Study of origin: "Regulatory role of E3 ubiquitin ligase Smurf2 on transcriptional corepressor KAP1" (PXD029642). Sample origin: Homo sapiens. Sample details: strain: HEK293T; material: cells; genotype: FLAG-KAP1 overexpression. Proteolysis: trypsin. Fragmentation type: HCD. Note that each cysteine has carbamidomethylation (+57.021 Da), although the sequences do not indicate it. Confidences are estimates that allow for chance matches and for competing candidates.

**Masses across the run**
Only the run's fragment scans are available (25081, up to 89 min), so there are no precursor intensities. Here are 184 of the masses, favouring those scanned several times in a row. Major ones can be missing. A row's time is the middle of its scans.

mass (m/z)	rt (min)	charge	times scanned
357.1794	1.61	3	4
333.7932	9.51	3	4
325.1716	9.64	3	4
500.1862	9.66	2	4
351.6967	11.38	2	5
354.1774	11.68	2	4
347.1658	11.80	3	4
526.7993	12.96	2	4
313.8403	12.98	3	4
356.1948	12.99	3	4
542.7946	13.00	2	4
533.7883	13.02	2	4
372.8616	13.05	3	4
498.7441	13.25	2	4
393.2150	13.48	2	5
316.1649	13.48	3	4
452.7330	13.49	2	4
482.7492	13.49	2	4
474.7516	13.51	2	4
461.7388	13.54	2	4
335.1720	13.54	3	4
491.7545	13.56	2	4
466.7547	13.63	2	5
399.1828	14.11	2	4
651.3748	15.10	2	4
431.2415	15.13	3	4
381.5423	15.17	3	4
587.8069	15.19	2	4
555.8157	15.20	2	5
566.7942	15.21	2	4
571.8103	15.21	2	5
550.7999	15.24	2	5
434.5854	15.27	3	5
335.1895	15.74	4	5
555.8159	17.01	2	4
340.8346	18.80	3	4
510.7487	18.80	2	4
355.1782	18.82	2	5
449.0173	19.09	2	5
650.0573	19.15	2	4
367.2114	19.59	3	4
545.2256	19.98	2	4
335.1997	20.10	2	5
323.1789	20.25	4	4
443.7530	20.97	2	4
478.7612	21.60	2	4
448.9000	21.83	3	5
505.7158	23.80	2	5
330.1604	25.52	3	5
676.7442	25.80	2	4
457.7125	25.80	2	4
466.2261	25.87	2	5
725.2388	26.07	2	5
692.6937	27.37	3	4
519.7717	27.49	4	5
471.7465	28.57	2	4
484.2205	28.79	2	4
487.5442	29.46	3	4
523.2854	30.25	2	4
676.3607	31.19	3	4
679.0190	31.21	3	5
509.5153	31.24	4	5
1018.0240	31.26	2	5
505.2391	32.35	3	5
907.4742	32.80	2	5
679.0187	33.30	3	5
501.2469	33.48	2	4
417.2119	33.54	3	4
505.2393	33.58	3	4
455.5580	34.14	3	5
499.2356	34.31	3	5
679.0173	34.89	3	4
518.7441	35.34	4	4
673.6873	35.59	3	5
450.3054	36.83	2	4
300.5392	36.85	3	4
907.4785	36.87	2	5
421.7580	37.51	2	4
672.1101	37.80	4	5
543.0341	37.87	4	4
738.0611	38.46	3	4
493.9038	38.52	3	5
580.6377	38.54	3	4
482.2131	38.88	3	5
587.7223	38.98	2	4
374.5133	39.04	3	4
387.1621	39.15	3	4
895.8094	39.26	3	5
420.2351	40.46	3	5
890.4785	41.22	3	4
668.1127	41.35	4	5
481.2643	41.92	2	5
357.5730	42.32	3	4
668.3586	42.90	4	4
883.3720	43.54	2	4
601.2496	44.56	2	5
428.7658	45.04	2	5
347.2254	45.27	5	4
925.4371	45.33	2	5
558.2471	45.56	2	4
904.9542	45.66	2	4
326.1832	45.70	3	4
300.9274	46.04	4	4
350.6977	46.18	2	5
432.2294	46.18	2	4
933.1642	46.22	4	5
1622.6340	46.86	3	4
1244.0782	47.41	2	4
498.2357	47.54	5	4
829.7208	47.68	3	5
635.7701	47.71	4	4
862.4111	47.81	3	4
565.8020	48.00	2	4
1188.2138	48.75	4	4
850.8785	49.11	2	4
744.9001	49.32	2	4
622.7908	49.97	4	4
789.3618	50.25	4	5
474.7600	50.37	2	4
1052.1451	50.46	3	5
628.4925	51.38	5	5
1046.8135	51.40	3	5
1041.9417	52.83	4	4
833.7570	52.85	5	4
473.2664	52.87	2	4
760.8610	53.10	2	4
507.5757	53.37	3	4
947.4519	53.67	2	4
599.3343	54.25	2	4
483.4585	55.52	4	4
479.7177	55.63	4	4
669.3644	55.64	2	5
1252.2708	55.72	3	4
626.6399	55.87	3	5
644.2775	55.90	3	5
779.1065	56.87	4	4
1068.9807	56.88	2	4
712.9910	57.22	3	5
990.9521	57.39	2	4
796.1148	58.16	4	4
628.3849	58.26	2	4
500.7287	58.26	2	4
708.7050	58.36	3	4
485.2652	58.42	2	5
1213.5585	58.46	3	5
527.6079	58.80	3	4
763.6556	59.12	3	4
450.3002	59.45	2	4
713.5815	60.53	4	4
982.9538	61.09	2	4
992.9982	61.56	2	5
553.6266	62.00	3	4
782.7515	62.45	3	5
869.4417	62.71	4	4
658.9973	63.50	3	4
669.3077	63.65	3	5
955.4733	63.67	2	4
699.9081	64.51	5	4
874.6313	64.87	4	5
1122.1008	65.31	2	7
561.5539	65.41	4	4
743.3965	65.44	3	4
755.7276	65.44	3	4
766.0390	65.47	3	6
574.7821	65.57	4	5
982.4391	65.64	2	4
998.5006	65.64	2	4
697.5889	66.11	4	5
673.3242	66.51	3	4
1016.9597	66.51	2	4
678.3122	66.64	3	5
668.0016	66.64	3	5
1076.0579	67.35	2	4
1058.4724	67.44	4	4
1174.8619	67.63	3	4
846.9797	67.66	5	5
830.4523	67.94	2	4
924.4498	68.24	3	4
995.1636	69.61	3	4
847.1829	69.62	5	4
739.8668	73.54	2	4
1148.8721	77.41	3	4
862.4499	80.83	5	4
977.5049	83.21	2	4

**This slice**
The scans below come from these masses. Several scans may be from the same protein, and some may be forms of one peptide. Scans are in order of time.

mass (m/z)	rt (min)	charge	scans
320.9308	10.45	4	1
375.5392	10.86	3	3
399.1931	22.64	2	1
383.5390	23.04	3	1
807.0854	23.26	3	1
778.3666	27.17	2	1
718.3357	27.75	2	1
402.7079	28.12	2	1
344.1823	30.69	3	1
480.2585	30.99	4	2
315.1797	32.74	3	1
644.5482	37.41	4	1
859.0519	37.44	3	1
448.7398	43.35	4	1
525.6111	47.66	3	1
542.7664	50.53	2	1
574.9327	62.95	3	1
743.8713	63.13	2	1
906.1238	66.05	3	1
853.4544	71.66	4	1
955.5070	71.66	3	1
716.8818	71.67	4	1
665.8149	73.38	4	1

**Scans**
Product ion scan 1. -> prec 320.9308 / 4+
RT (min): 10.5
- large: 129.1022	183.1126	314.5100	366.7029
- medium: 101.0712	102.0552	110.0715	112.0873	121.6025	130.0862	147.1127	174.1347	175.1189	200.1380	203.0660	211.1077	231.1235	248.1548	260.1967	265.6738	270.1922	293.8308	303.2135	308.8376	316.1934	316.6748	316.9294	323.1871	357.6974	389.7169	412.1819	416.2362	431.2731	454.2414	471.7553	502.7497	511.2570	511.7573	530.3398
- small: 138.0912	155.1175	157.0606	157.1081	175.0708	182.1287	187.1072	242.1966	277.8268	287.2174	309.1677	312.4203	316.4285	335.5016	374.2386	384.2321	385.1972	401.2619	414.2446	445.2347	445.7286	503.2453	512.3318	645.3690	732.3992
Candidate: RLNKHEENLK (99%)
Identified fragments:
147.1127: y1
260.1967: y2
374.2386: y3
385.1972: y6^2
270.1922: b2
384.2321: b3
512.3318: b4
389.7169: b6^2
454.2414: b7^2
511.2570: b8^2
129.1022: y1-H2O
130.0862: y1-NH3
248.1548: b4-NH3^2
316.1934: b5-H2O^2
445.2347: b7-H2O^2
445.7286: b7-NH3^2
502.7497: b8-NH3^2
242.1966: a2
316.4285: parent-H2O^4
316.6748: parent-NH3^4
102.0552: immonium E
110.0715: immonium H
112.0873: immonium R-NH3
511.7573: b8^2 13C

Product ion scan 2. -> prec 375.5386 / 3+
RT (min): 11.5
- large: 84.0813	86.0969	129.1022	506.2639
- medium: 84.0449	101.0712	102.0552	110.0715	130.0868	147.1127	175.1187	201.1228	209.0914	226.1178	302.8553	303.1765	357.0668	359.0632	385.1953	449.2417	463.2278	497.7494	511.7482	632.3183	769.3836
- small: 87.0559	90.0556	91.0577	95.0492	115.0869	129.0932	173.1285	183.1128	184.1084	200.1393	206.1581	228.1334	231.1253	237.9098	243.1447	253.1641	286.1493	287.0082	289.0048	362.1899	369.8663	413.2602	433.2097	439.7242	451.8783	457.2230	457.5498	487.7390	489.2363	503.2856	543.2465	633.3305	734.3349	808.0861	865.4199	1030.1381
Compared with scan 1, this peptide measures about 156.10 Da lighter. The peaks in common include that scan's y1 and y6^2. Moved by the same mass, divided by the ion's charge: scan 1's b3 to 228.1334 (b2 here), b8^2 to 433.2097 (b7^2 here).
Candidate: LNKHEENLK (99%)
Identified fragments:
147.1127: y1
503.2856: y4
632.3183: y5
769.3836: y6
385.1953: y6^2
449.2417: y7^2
506.2639: y8^2
228.1334: b2
865.4199: b7
433.2097: b7^2
129.1022: y1-H2O
130.0868: y1-NH3
497.7494: y8-NH3^2
734.3349: b6-NH3
200.1393: a2
369.8663: parent-NH3^3
243.1447: NK internal
84.0449: immonium E-H2O
84.0813: immonium K-NH3
86.0969: immonium L/I
87.0559: immonium N
102.0552: immonium E
110.0715: immonium H

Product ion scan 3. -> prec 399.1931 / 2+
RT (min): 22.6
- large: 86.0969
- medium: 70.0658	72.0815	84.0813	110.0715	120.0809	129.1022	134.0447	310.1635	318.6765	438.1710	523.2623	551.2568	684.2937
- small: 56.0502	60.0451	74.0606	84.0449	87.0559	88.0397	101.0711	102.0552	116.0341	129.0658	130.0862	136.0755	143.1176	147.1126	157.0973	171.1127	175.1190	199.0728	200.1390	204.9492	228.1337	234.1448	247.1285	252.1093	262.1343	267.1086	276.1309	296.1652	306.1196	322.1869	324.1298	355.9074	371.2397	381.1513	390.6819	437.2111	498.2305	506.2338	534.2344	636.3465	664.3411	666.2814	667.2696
Candidate: unidentified

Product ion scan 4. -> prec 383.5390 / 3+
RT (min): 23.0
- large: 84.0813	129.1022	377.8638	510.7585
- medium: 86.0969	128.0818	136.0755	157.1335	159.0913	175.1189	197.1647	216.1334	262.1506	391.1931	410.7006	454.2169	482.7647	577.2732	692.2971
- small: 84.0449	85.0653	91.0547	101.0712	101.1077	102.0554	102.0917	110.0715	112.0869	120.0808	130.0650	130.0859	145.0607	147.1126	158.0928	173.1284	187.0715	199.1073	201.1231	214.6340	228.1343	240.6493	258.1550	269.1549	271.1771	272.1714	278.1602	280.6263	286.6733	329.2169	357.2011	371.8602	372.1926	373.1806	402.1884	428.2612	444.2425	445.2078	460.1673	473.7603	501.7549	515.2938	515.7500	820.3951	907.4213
Candidate: KLSKDWESR (99%)
Identified fragments:
175.1189: y1
262.1506: y2
391.1931: y3
577.2732: y4
692.2971: y5
820.3951: y6
410.7006: y6^2
907.4213: y7
454.2169: y7^2
510.7585: y8^2
329.2169: b3
286.6733: b5^2
158.0928: y1-NH3
373.1806: y3-H2O
280.6263: y4-NH3^2
402.1884: y6-NH3^2
445.2078: y7-H2O^2
501.7549: y8-H2O^2
278.1602: b5-NH3^2
101.1077: a1
377.8638: parent-NH3^3
173.1284: LS-CO internal
201.1231: LS internal
216.1334: SK internal
444.2425: LSKD internal
84.0449: immonium E-H2O
84.0813: immonium K-NH3
86.0969: immonium L/I
102.0554: immonium E
112.0869: immonium R-NH3
159.0913: immonium W

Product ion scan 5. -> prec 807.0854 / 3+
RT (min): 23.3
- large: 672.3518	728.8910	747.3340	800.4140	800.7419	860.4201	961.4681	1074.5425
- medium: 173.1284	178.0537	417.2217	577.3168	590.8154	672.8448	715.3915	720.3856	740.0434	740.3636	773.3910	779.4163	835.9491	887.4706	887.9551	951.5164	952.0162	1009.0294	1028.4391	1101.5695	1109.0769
Candidate: no peptide assigned

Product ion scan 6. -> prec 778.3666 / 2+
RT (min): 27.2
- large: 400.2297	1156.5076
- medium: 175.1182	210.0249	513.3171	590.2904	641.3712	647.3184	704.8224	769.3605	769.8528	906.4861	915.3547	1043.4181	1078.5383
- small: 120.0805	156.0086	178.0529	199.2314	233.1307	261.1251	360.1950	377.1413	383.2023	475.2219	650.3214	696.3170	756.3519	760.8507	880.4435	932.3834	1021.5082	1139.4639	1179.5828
Candidate: FDNTGDQHQIPQR (99%)
Identified fragments:
175.1182: y1
400.2297: y3
513.3171: y4
641.3712: y5
906.4861: y7
1021.5082: y8
1078.5383: y9
1179.5828: y10
590.2904: y10^2
647.3184: y11^2
704.8224: y12^2
377.1413: b3
915.3547: b8
1043.4181: b9
1156.5076: b10
383.2023: y3-NH3
696.3170: y12-NH3^2
1139.4639: b10-NH3
769.3605: parent-H2O^2
769.8528: parent-NH3^2
120.0805: immonium F

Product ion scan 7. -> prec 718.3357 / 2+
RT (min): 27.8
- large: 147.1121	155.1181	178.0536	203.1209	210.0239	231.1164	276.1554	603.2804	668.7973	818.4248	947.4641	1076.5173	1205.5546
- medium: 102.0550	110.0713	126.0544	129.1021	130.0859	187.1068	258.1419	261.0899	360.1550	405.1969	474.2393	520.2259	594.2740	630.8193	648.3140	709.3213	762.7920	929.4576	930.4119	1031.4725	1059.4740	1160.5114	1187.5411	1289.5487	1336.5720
Candidate: VMEEEGLKDEEK (99%)
Identified fragments:
147.1121: y1
276.1554: y2
405.1969: y3
520.2259: y4
648.3140: y5
818.4248: y7
947.4641: y8
474.2393: y8^2
1076.5173: y9
1205.5546: y10
603.2804: y10^2
1336.5720: y11
668.7973: y11^2
231.1164: b2
360.1550: b3
1031.4725: b9
1160.5114: b10
1289.5487: b11
129.1021: y1-H2O
130.0859: y1-NH3
258.1419: y2-H2O
929.4576: y8-H2O
1059.4740: y9-NH3
1187.5411: y10-H2O
594.2740: y10-H2O^2
203.1209: a2
709.3213: parent-H2O^2
261.0899: ME internal
102.0550: immonium E

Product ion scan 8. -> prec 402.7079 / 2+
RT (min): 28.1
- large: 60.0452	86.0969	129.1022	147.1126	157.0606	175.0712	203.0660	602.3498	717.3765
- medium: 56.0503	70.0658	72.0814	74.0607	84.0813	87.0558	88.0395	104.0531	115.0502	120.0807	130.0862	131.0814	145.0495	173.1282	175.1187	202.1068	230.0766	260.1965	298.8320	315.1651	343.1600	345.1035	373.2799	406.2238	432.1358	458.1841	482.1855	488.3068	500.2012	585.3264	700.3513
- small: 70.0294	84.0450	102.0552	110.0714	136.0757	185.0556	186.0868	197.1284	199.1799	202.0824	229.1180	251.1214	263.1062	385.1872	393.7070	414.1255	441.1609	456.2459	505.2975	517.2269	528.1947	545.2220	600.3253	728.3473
Candidate: SDNDLLK (99%)
Identified fragments:
147.1126: y1
260.1965: y2
373.2799: y3
488.3068: y4
602.3498: y5
717.3765: y6
203.0660: b2
432.1358: b4
545.2220: b5
129.1022: y1-H2O
130.0862: y1-NH3
585.3264: y5-NH3
700.3513: y6-NH3
185.0556: b2-H2O
414.1255: b4-H2O
528.1947: b5-NH3
60.0452: a1
175.0712: a2
517.2269: a5
393.7070: parent-H2O^2
202.0824: DN-CO internal
229.1180: DL internal
230.0766: DN internal
343.1600: NDL internal
345.1035: DND internal
456.2459: NDLL internal
458.1841: DNDL internal
84.0813: immonium K-NH3
86.0969: immonium L/I
87.0558: immonium N
88.0395: immonium D

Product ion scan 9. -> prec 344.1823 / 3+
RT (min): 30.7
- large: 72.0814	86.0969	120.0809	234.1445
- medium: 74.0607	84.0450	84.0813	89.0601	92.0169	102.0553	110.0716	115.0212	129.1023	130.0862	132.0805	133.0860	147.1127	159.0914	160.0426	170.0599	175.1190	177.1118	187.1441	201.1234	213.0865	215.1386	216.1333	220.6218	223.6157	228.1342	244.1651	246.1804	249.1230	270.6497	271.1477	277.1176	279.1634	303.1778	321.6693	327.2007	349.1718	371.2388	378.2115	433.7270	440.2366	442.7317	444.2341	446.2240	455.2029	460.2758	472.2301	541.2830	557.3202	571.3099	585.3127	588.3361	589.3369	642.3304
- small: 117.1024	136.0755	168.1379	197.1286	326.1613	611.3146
Candidate: WRELPDSK (99%)
Identified fragments:
147.1127: y1
74.0607: y1^2
234.1445: y2
349.1718: y3
446.2240: y4
223.6157: y4^2
472.2301: b3
585.3127: b4
129.1023: y1-H2O
130.0862: y1-NH3
216.1333: y2-H2O
326.1613: b2-NH3
455.2029: b3-NH3
444.2341: a3
557.3202: a4
84.0450: immonium E-H2O
84.0813: immonium K-NH3
86.0969: immonium L/I
102.0553: immonium E
159.0914: immonium W

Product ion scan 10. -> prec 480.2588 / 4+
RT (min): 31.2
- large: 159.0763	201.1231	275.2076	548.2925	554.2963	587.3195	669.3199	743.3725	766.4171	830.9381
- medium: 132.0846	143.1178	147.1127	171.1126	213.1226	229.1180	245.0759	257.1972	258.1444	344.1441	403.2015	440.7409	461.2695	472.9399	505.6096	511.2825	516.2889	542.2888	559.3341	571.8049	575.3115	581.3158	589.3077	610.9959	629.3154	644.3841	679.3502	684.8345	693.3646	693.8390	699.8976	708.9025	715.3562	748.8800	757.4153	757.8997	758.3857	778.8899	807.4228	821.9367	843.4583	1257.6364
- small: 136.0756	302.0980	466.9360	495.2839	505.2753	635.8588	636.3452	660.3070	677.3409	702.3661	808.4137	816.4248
Candidate: SIGEKTEASLVWFTPPR (35%) / something unlisted (65%)
Identified fragments:
587.3195: y10^2
702.3661: y12^2
766.4171: y13^2
511.2825: y13^3
830.9381: y14^2
554.2963: y14^3
610.9959: y16^3
201.1231: b2
258.1444: b3
693.3646: y12-H2O^2
757.4153: y13-H2O^2
757.8997: y13-NH3^2
821.9367: y14-H2O^2

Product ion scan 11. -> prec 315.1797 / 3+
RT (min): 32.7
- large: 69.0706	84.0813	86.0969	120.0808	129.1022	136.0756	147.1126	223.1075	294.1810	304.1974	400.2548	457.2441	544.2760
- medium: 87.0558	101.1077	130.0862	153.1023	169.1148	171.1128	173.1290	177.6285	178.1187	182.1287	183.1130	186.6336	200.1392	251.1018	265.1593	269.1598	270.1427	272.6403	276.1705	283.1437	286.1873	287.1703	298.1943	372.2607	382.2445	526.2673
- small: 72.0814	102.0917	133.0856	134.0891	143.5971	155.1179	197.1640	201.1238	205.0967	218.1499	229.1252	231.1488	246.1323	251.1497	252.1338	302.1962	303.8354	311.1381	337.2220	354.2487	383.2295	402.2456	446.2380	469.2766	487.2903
Candidate: KASISYFK (99%)
Identified fragments:
147.1126: y1
294.1810: y2
457.2441: y3
229.1252: y3^2
544.2760: y4
272.6403: y4^2
200.1392: b2
287.1703: b3
400.2548: b4
487.2903: b5
129.1022: y1-H2O
130.0862: y1-NH3
276.1705: y2-H2O
526.2673: y4-H2O
182.1287: b2-H2O
183.1130: b2-NH3
269.1598: b3-H2O
270.1427: b3-NH3
382.2445: b4-H2O
383.2295: b4-NH3
469.2766: b5-H2O
101.1077: a1
372.2607: a4
173.1290: SI-CO internal
201.1238: SI internal
223.1075: SY-CO internal
251.1018: SY internal
283.1437: YF-CO internal
311.1381: YF internal
84.0813: immonium K-NH3
86.0969: immonium L/I
120.0808: immonium F
136.0756: immonium Y

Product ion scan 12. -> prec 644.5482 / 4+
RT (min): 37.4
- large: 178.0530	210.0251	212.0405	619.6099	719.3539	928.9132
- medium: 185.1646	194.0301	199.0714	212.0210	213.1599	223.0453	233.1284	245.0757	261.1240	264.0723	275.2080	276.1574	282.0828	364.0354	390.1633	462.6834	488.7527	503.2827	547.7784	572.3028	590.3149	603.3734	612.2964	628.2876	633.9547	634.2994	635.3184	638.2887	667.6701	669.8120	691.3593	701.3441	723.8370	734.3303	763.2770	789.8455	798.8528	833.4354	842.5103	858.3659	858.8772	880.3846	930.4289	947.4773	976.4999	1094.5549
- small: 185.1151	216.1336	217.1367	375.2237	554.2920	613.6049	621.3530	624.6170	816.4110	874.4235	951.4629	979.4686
Candidate: KLSSSSEPYEEDEFNDDQSIKK (99%)
Identified fragments:
275.2080: y2
603.3734: y5
833.4354: y7
947.4773: y8
1094.5549: y9
547.7784: y9^2
612.2964: y10^2
669.8120: y11^2
734.3303: y12^2
798.8528: y13^2
880.3846: y14^2
928.9132: y15^2
619.6099: y15^3
503.2827: b5
590.3149: b6
719.3539: b7
816.4110: b8
979.4686: b9
789.8455: y13-H2O^2
572.3028: b6-H2O
701.3441: b7-H2O
691.3593: a7
390.1633: EPY internal
763.2770: PYEEDE internal

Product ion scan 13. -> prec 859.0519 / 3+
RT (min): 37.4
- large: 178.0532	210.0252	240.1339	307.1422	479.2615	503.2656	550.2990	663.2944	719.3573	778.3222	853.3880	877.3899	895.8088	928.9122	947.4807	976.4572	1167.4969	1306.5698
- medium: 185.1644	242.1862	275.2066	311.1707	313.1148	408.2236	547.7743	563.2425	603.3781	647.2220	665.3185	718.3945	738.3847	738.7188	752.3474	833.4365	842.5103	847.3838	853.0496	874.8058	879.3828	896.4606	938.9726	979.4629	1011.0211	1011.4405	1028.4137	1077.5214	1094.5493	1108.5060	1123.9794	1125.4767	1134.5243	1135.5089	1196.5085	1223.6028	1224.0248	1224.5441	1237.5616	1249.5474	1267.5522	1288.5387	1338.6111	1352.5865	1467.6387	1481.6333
The same neutral mass as scan 12, at another charge and at about the same time. The peaks in common include scan 12's b9, y2, y5, y7, y8, y9, y9^2 and y15^2.
Candidate: KLSSSSEPYEEDEFNDDQSIKK (90%)
Identified fragments:
275.2066: y2
603.3781: y5
833.4365: y7
947.4807: y8
1094.5493: y9
547.7743: y9^2
1223.6028: y10
1338.6111: y11
1467.6387: y12
928.9122: y15^2
1123.9794: y19^2
1167.4969: y20^2
1224.0248: y21^2
242.1862: b2
719.3573: b7
979.4629: b9
1108.5060: b10
1237.5616: b11
1352.5865: b12
1481.6333: b13
408.2236: y7-H2O^2
1077.5214: y9-NH3
853.0496: parent-H2O^3
853.3880: parent-NH3^3

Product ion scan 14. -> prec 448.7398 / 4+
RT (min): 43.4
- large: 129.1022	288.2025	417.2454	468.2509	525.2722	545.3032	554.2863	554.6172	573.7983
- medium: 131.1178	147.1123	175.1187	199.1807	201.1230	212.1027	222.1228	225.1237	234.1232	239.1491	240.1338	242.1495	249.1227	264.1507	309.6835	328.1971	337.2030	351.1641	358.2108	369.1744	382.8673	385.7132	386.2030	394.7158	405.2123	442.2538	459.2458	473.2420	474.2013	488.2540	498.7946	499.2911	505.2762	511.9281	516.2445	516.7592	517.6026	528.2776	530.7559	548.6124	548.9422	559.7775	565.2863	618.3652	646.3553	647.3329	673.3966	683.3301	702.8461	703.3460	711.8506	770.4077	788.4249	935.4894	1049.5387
Candidate: LQKEFPNFDKQELR (99%)
Identified fragments:
175.1187: y1
288.2025: y2
417.2454: y3
545.3032: y4
673.3966: y5
337.2030: y5^2
788.4249: y6
394.7158: y6^2
935.4894: y7
468.2509: y7^2
1049.5387: y8
525.2722: y8^2
573.7983: y9^2
382.8673: y9^3
647.3329: y10^2
711.8506: y11^2
517.6026: y12^3
242.1495: b2
499.2911: b4
646.3553: b5
528.2776: y4-NH3
264.1507: y4-H2O^2
328.1971: y5-H2O^2
770.4077: y6-H2O
385.7132: y6-H2O^2
386.2030: y6-NH3^2
516.7592: y8-NH3^2
565.2863: y9-NH3^2
702.8461: y11-H2O^2
703.3460: y11-NH3^2
225.1237: b2-NH3
212.1027: PN internal
405.2123: KEF internal
474.2013: PNFD internal

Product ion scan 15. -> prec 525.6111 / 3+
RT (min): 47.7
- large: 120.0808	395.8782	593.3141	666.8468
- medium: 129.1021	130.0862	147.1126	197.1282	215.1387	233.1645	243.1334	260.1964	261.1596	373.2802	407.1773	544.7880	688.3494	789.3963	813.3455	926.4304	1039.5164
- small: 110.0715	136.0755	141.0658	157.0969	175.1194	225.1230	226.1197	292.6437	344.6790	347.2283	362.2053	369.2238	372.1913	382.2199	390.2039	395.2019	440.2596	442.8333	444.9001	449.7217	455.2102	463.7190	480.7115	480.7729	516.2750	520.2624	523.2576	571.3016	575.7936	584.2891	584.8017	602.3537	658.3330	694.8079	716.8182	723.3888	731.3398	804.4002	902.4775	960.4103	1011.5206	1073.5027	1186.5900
Against scan 8, the neutral mass is about 770.41 Da heavier. The peaks in common include scan 8's y1, y2, y3 and y5.
Candidate: ELFPQRSDNDLLK (99%)
Identified fragments:
147.1126: y1
260.1964: y2
373.2802: y3
602.3537: y5
544.7880: y9^2
593.3141: y10^2
395.8782: y10^3
666.8468: y11^2
444.9001: y11^3
723.3888: y12^2
243.1334: b2
390.2039: b3
129.1021: y1-H2O
130.0862: y1-NH3
584.8017: y10-NH3^2
658.3330: y11-NH3^2
225.1230: b2-H2O
372.1913: b3-H2O
215.1387: a2
362.2053: a3
226.1197: PQ internal
233.1645: LF-CO internal
261.1596: LF internal
382.2199: PQR internal
120.0808: immonium F

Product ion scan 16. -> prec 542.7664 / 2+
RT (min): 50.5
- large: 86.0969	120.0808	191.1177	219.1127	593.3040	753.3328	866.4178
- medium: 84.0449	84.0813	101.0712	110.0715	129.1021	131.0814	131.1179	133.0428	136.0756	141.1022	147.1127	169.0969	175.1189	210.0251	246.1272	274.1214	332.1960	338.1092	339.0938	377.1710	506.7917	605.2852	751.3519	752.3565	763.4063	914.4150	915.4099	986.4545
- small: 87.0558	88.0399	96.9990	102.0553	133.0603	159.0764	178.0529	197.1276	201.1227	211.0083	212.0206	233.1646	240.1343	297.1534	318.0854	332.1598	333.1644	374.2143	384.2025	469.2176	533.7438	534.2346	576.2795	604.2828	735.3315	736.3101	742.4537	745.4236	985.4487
Candidate: AFICPSSFR (98%)
Identified fragments:
175.1189: y1
593.3040: y5
297.1534: y5^2
753.3328: y6
377.1710: y6^2
866.4178: y7
219.1127: b2
332.1960: b3
576.2795: y5-NH3
736.3101: y6-NH3
191.1177: a2
246.1272: IC-CO internal
274.1214: IC internal
86.0969: immonium L/I
120.0808: immonium F
133.0428: immonium C(cam)

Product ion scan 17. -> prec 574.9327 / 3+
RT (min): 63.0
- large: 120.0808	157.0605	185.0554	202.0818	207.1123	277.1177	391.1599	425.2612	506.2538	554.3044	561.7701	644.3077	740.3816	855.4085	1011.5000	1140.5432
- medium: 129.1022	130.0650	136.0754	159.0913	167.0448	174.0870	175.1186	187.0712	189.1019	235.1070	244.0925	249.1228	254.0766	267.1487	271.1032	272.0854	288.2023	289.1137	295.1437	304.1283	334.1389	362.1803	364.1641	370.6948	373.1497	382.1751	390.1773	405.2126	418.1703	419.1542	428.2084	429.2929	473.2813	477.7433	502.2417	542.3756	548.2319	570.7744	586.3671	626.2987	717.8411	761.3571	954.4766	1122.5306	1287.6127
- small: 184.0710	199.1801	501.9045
Candidate: SNSFFEGVDWEHIR (99%)
Identified fragments:
175.1186: y1
288.2023: y2
425.2612: y3
554.3044: y4
740.3816: y5
370.6948: y5^2
855.4085: y6
428.2084: y6^2
954.4766: y7
477.7433: y7^2
1011.5000: y8
506.2538: y8^2
1140.5432: y9
570.7744: y9^2
1287.6127: y10
644.3077: y10^2
717.8411: y11^2
761.3571: y12^2
202.0818: b2
289.1137: b3
362.1803: y5-NH3^2
1122.5306: y9-H2O
561.7701: y9-H2O^2
184.0710: b2-H2O
185.0554: b2-NH3
271.1032: b3-H2O
272.0854: b3-NH3
418.1703: b4-H2O
419.1542: b4-NH3
174.0870: a2
187.0712: EG internal
207.1123: SF-CO internal
235.1070: SF internal
249.1228: FE-CO internal
267.1487: FF-CO internal
277.1177: FE internal
295.1437: FF internal
334.1389: FEG internal
364.1641: SFF-H2O internal
382.1751: SFF internal
120.0808: immonium F
159.0913: immonium W

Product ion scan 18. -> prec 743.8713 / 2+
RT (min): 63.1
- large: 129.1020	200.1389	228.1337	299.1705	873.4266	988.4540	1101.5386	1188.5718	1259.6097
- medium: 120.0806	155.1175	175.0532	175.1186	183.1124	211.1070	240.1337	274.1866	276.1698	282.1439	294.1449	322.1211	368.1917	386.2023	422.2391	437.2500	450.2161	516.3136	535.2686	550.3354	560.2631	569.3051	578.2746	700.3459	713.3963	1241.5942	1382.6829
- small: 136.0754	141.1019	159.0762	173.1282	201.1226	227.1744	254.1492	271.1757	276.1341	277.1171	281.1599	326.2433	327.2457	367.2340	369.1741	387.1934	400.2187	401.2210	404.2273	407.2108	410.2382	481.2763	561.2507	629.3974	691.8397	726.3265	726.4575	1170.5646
Candidate: NLASLDCYIYVR (99%)
Identified fragments:
175.1186: y1
274.1866: y2
437.2500: y3
550.3354: y4
713.3963: y5
873.4266: y6
988.4540: y7
1101.5386: y8
1188.5718: y9
1259.6097: y10
228.1337: b2
299.1705: b3
386.2023: b4
1170.5646: y9-H2O
1241.5942: y10-H2O
211.1070: b2-NH3
281.1599: b3-H2O
282.1439: b3-NH3
368.1917: b4-H2O
369.1741: b4-NH3
481.2763: b5-H2O
200.1389: a2
271.1757: a3
159.0762: AS internal
173.1282: SL-CO internal
183.1124: SL-H2O internal
201.1226: SL internal
136.0754: immonium Y

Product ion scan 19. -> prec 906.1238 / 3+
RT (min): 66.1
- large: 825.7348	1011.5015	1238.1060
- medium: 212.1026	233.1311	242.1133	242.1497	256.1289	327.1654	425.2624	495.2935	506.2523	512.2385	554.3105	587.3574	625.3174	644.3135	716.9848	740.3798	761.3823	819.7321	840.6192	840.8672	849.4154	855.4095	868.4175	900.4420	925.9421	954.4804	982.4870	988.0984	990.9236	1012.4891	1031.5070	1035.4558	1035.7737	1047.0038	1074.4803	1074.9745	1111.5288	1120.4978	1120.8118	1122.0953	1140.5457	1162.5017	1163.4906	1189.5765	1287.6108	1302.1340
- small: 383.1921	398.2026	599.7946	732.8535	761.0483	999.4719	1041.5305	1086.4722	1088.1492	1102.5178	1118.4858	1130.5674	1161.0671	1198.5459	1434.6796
Compared with scan 17, this peptide measures about 993.57 Da heavier. Shared peaks include that scan's y5, y6, y7, y8, y8^2, y9, y10 and y10^2.
Candidate: IGAPGVEEIKSNSFFEGVDWEHIR (90%)
Identified fragments:
425.2624: y3
554.3105: y4
740.3798: y5
855.4095: y6
954.4804: y7
1011.5015: y8
506.2523: y8^2
1140.5457: y9
1287.6108: y10
644.3135: y10^2
1434.6796: y11
925.9421: y15^2
982.4870: y16^2
1047.0038: y17^2
1111.5288: y18^2
1161.0671: y19^2
1189.5765: y20^2
1238.1060: y21^2
825.7348: y21^3
849.4154: y22^3
1302.1340: y23^2
868.4175: y23^3
242.1497: b3
495.2935: b6
1102.5178: y18-H2O^2
900.4420: parent-NH3^3
383.1921: PGVE internal
512.2385: PGVEE internal
625.3174: PGVEEI internal

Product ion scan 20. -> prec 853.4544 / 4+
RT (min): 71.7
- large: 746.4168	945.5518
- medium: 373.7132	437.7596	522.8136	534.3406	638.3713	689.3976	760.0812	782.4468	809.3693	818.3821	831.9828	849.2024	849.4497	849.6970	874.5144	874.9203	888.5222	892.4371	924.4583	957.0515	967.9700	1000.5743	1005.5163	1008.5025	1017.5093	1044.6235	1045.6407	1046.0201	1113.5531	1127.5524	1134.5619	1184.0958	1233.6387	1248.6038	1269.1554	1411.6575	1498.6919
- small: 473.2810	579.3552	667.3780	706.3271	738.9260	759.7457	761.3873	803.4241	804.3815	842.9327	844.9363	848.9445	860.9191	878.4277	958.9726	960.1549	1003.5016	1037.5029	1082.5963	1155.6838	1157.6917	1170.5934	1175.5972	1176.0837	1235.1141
Candidate: NLYRDVMLENYSHLVSVGYLVAKPDVIFR (99%)
Identified fragments:
534.3406: y4
746.4168: y6
373.7132: y6^2
874.5144: y7
437.7596: y7^2
945.5518: y8
473.2810: y8^2
1044.6235: y9
522.8136: y9^2
1157.6917: y10
579.3552: y10^2
689.3976: y12^2
738.9260: y13^2
782.4468: y14^2
831.9828: y15^2
888.5222: y16^2
957.0515: y17^2
638.3713: y17^3
1000.5743: y18^2
667.3780: y18^3
759.7457: y20^3
761.3873: b6
892.4371: b7
1005.5163: b8
1134.5619: b9
1248.6038: b10
1411.6575: b11
706.3271: b11^2
1498.6919: b12
818.3821: b13^2
874.9203: b14^2
924.4583: b15^2
967.9700: b16^2
1017.5093: b17^2
1046.0201: b18^2
1127.5524: b19^2
1184.0958: b20^2
1233.6387: b21^2
1269.1554: b22^2
809.3693: b13-H2O^2
958.9726: b16-H2O^2
1008.5025: b17-H2O^2
1037.5029: b18-NH3^2
848.9445: parent-H2O^4
849.2024: parent-NH3^4
760.0812: y20^3 13C
849.4497: parent-NH3^4 13C
849.6970: parent-NH3^4 13C2

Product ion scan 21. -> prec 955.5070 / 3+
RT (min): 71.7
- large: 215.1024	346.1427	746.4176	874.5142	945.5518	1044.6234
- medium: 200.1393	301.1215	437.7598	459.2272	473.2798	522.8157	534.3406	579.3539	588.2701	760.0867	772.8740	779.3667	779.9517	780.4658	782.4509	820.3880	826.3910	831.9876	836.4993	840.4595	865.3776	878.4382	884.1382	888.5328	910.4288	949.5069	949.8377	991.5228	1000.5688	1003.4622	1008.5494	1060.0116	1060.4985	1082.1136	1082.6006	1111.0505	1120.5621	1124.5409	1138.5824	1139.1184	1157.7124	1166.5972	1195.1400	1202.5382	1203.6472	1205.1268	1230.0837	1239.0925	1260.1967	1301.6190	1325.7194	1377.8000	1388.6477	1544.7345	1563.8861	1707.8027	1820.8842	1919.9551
Relative to scan 20, this peptide measures about 546.29 Da lighter. Shared peaks include scan 20's y9, y9^2, y10, y10^2, y14^2, y15^2, y16^2 and y18^2. Shifted by that mass: that scan's b6 to 215.1024 (b2 here), b7 to 346.1427 (b3 here), b8 to 459.2272 (b4 here), b9 to 588.2701 (b5 here), b11 to 865.3776 (b7 here).
Candidate: DVMLENYSHLVSVGYLVAKPDVIFR (99%)
Identified fragments:
534.3406: y4
746.4176: y6
874.5142: y7
437.7598: y7^2
945.5518: y8
473.2798: y8^2
1044.6234: y9
522.8157: y9^2
1157.7124: y10
579.3539: y10^2
1377.8000: y12
1563.8861: y14
782.4509: y14^2
831.9876: y15^2
888.5328: y16^2
1000.5688: y18^2
1082.1136: y19^2
1139.1184: y20^2
1203.6472: y21^2
1260.1967: y22^2
840.4595: y22^3
1325.7194: y23^2
884.1382: y23^3
215.1024: b2
346.1427: b3
459.2272: b4
588.2701: b5
865.3776: b7
1202.5382: b10
1301.6190: b11
1388.6477: b12
1544.7345: b14
772.8740: b14^2
1707.8027: b15
1820.8842: b16
1919.9551: b17
1195.1400: y21-NH3^2
949.5069: parent-H2O^3
949.8377: parent-NH3^3
200.1393: AK internal

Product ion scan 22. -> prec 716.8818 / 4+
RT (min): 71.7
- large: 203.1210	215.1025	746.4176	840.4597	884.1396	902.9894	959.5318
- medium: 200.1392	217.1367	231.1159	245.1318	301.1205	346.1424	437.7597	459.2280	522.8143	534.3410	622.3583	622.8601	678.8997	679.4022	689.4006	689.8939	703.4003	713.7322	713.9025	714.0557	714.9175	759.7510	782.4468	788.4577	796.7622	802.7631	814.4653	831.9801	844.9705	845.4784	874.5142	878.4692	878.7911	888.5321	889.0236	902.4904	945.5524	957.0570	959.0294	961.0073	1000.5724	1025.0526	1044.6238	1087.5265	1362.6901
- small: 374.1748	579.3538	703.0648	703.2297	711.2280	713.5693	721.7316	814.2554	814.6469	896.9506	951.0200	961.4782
Same neutral mass as scan 21, at another charge and at about the same time. The peaks in common include that scan's y9^2, y10^2, y14^2, y15^2, y16^2, y18^2, y22^3 and y23^3.
Candidate: DVMLENYSHLVSVGYLVAKPDVIFR (99%)
Identified fragments:
534.3410: y4
746.4176: y6
874.5142: y7
437.7597: y7^2
945.5524: y8
1044.6238: y9
522.8143: y9^2
579.3538: y10^2
689.4006: y12^2
782.4468: y14^2
831.9801: y15^2
888.5321: y16^2
957.0570: y17^2
1000.5724: y18^2
721.7316: y19^3
759.7510: y20^3
802.7631: y21^3
840.4597: y22^3
884.1396: y23^3
215.1025: b2
346.1424: b3
459.2280: b4
200.1392: AK internal
203.1210: VM-CO internal
217.1367: ML-CO internal
231.1159: VM internal
245.1318: ML internal
374.1748: MLE internal

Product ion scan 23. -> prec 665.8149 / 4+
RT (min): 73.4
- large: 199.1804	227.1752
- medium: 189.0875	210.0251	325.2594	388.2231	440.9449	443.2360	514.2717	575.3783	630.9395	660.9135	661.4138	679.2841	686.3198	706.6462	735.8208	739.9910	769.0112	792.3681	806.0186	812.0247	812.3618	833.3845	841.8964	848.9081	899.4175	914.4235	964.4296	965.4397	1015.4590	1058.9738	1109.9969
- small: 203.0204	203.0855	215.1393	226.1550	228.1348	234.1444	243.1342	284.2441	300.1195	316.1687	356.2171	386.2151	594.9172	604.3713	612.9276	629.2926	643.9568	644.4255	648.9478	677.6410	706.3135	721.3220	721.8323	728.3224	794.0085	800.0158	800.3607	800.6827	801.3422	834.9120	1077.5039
Candidate: none found

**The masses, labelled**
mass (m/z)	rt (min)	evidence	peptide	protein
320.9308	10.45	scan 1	RLNKHEENLK	RPL35
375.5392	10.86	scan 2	LNKHEENLK	RPL35
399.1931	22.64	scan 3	unlabelled	-
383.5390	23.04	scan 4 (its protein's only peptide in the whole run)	KLSKDWESR	ZNF302 (rests on one peptide)
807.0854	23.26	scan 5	unlabelled	-
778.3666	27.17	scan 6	FDNTGDQHQIPQR	ZNF77
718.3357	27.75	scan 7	VMEEEGLKDEEK	STK38
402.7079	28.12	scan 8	SDNDLLK	SMARCAD1
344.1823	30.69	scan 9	WRELPDSK	TFAM
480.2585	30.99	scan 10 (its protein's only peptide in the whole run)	SIGEKTEASLVWFTPPR (only a guess)	POLG2, if the peptide is right (rests on one peptide)
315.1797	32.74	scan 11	KASISYFK	SMARCAD1
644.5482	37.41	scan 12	KLSSSSEPYEEDEFNDDQSIKK	SMARCAD1
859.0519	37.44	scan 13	KLSSSSEPYEEDEFNDDQSIKK	SMARCAD1
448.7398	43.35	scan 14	LQKEFPNFDKQELR	SMARCAD1
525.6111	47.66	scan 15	ELFPQRSDNDLLK	SMARCAD1
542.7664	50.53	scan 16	AFICPSSFR	ZNF77
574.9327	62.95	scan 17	SNSFFEGVDWEHIR	STK38
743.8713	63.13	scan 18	NLASLDCYIYVR	ZNF77
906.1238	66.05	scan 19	IGAPGVEEIKSNSFFEGVDWEHIR	STK38
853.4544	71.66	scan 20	NLYRDVMLENYSHLVSVGYLVAKPDVIFR	KRBOX4
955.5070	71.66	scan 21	DVMLENYSHLVSVGYLVAKPDVIFR	KRBOX4
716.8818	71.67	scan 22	DVMLENYSHLVSVGYLVAKPDVIFR	KRBOX4
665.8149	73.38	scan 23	unlabelled	-

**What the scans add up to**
- Scans 1 and 2: 2 peptides of Large ribosomal subunit protein uL29 (RPL35, P42766). These scans cover residues 94-103 of its 123 residues.
- Scans 6, 16 and 18: 3 peptides of Zinc finger protein 77 (ZNF77, Q15935). These scans cover residues 39-50, 89-101 and 220-228 of its 545 residues.
- Scans 7, 17 and 19: 3 peptides of Serine/threonine-protein kinase 38 (STK38, Q15208). These scans cover residues 51-62 and 368-391 of its 465 residues.
- Scans 8, 11, 12, 13, 14 and 15: 5 peptides of SWI/SNF-related matrix-associated actin-dependent regulator of chromatin subfamily A containing DEAD/H box 1 (SMARCAD1, Q9H4L7). These scans cover residues 77-84, 167-179, 209-230 and 259-272 of its 1026 residues.
- Scans 20, 21 and 22: 2 peptides of KRAB domain-containing protein 4 (KRBOX4, Q5JUW0). These scans cover residues 31-59 of its 171 residues.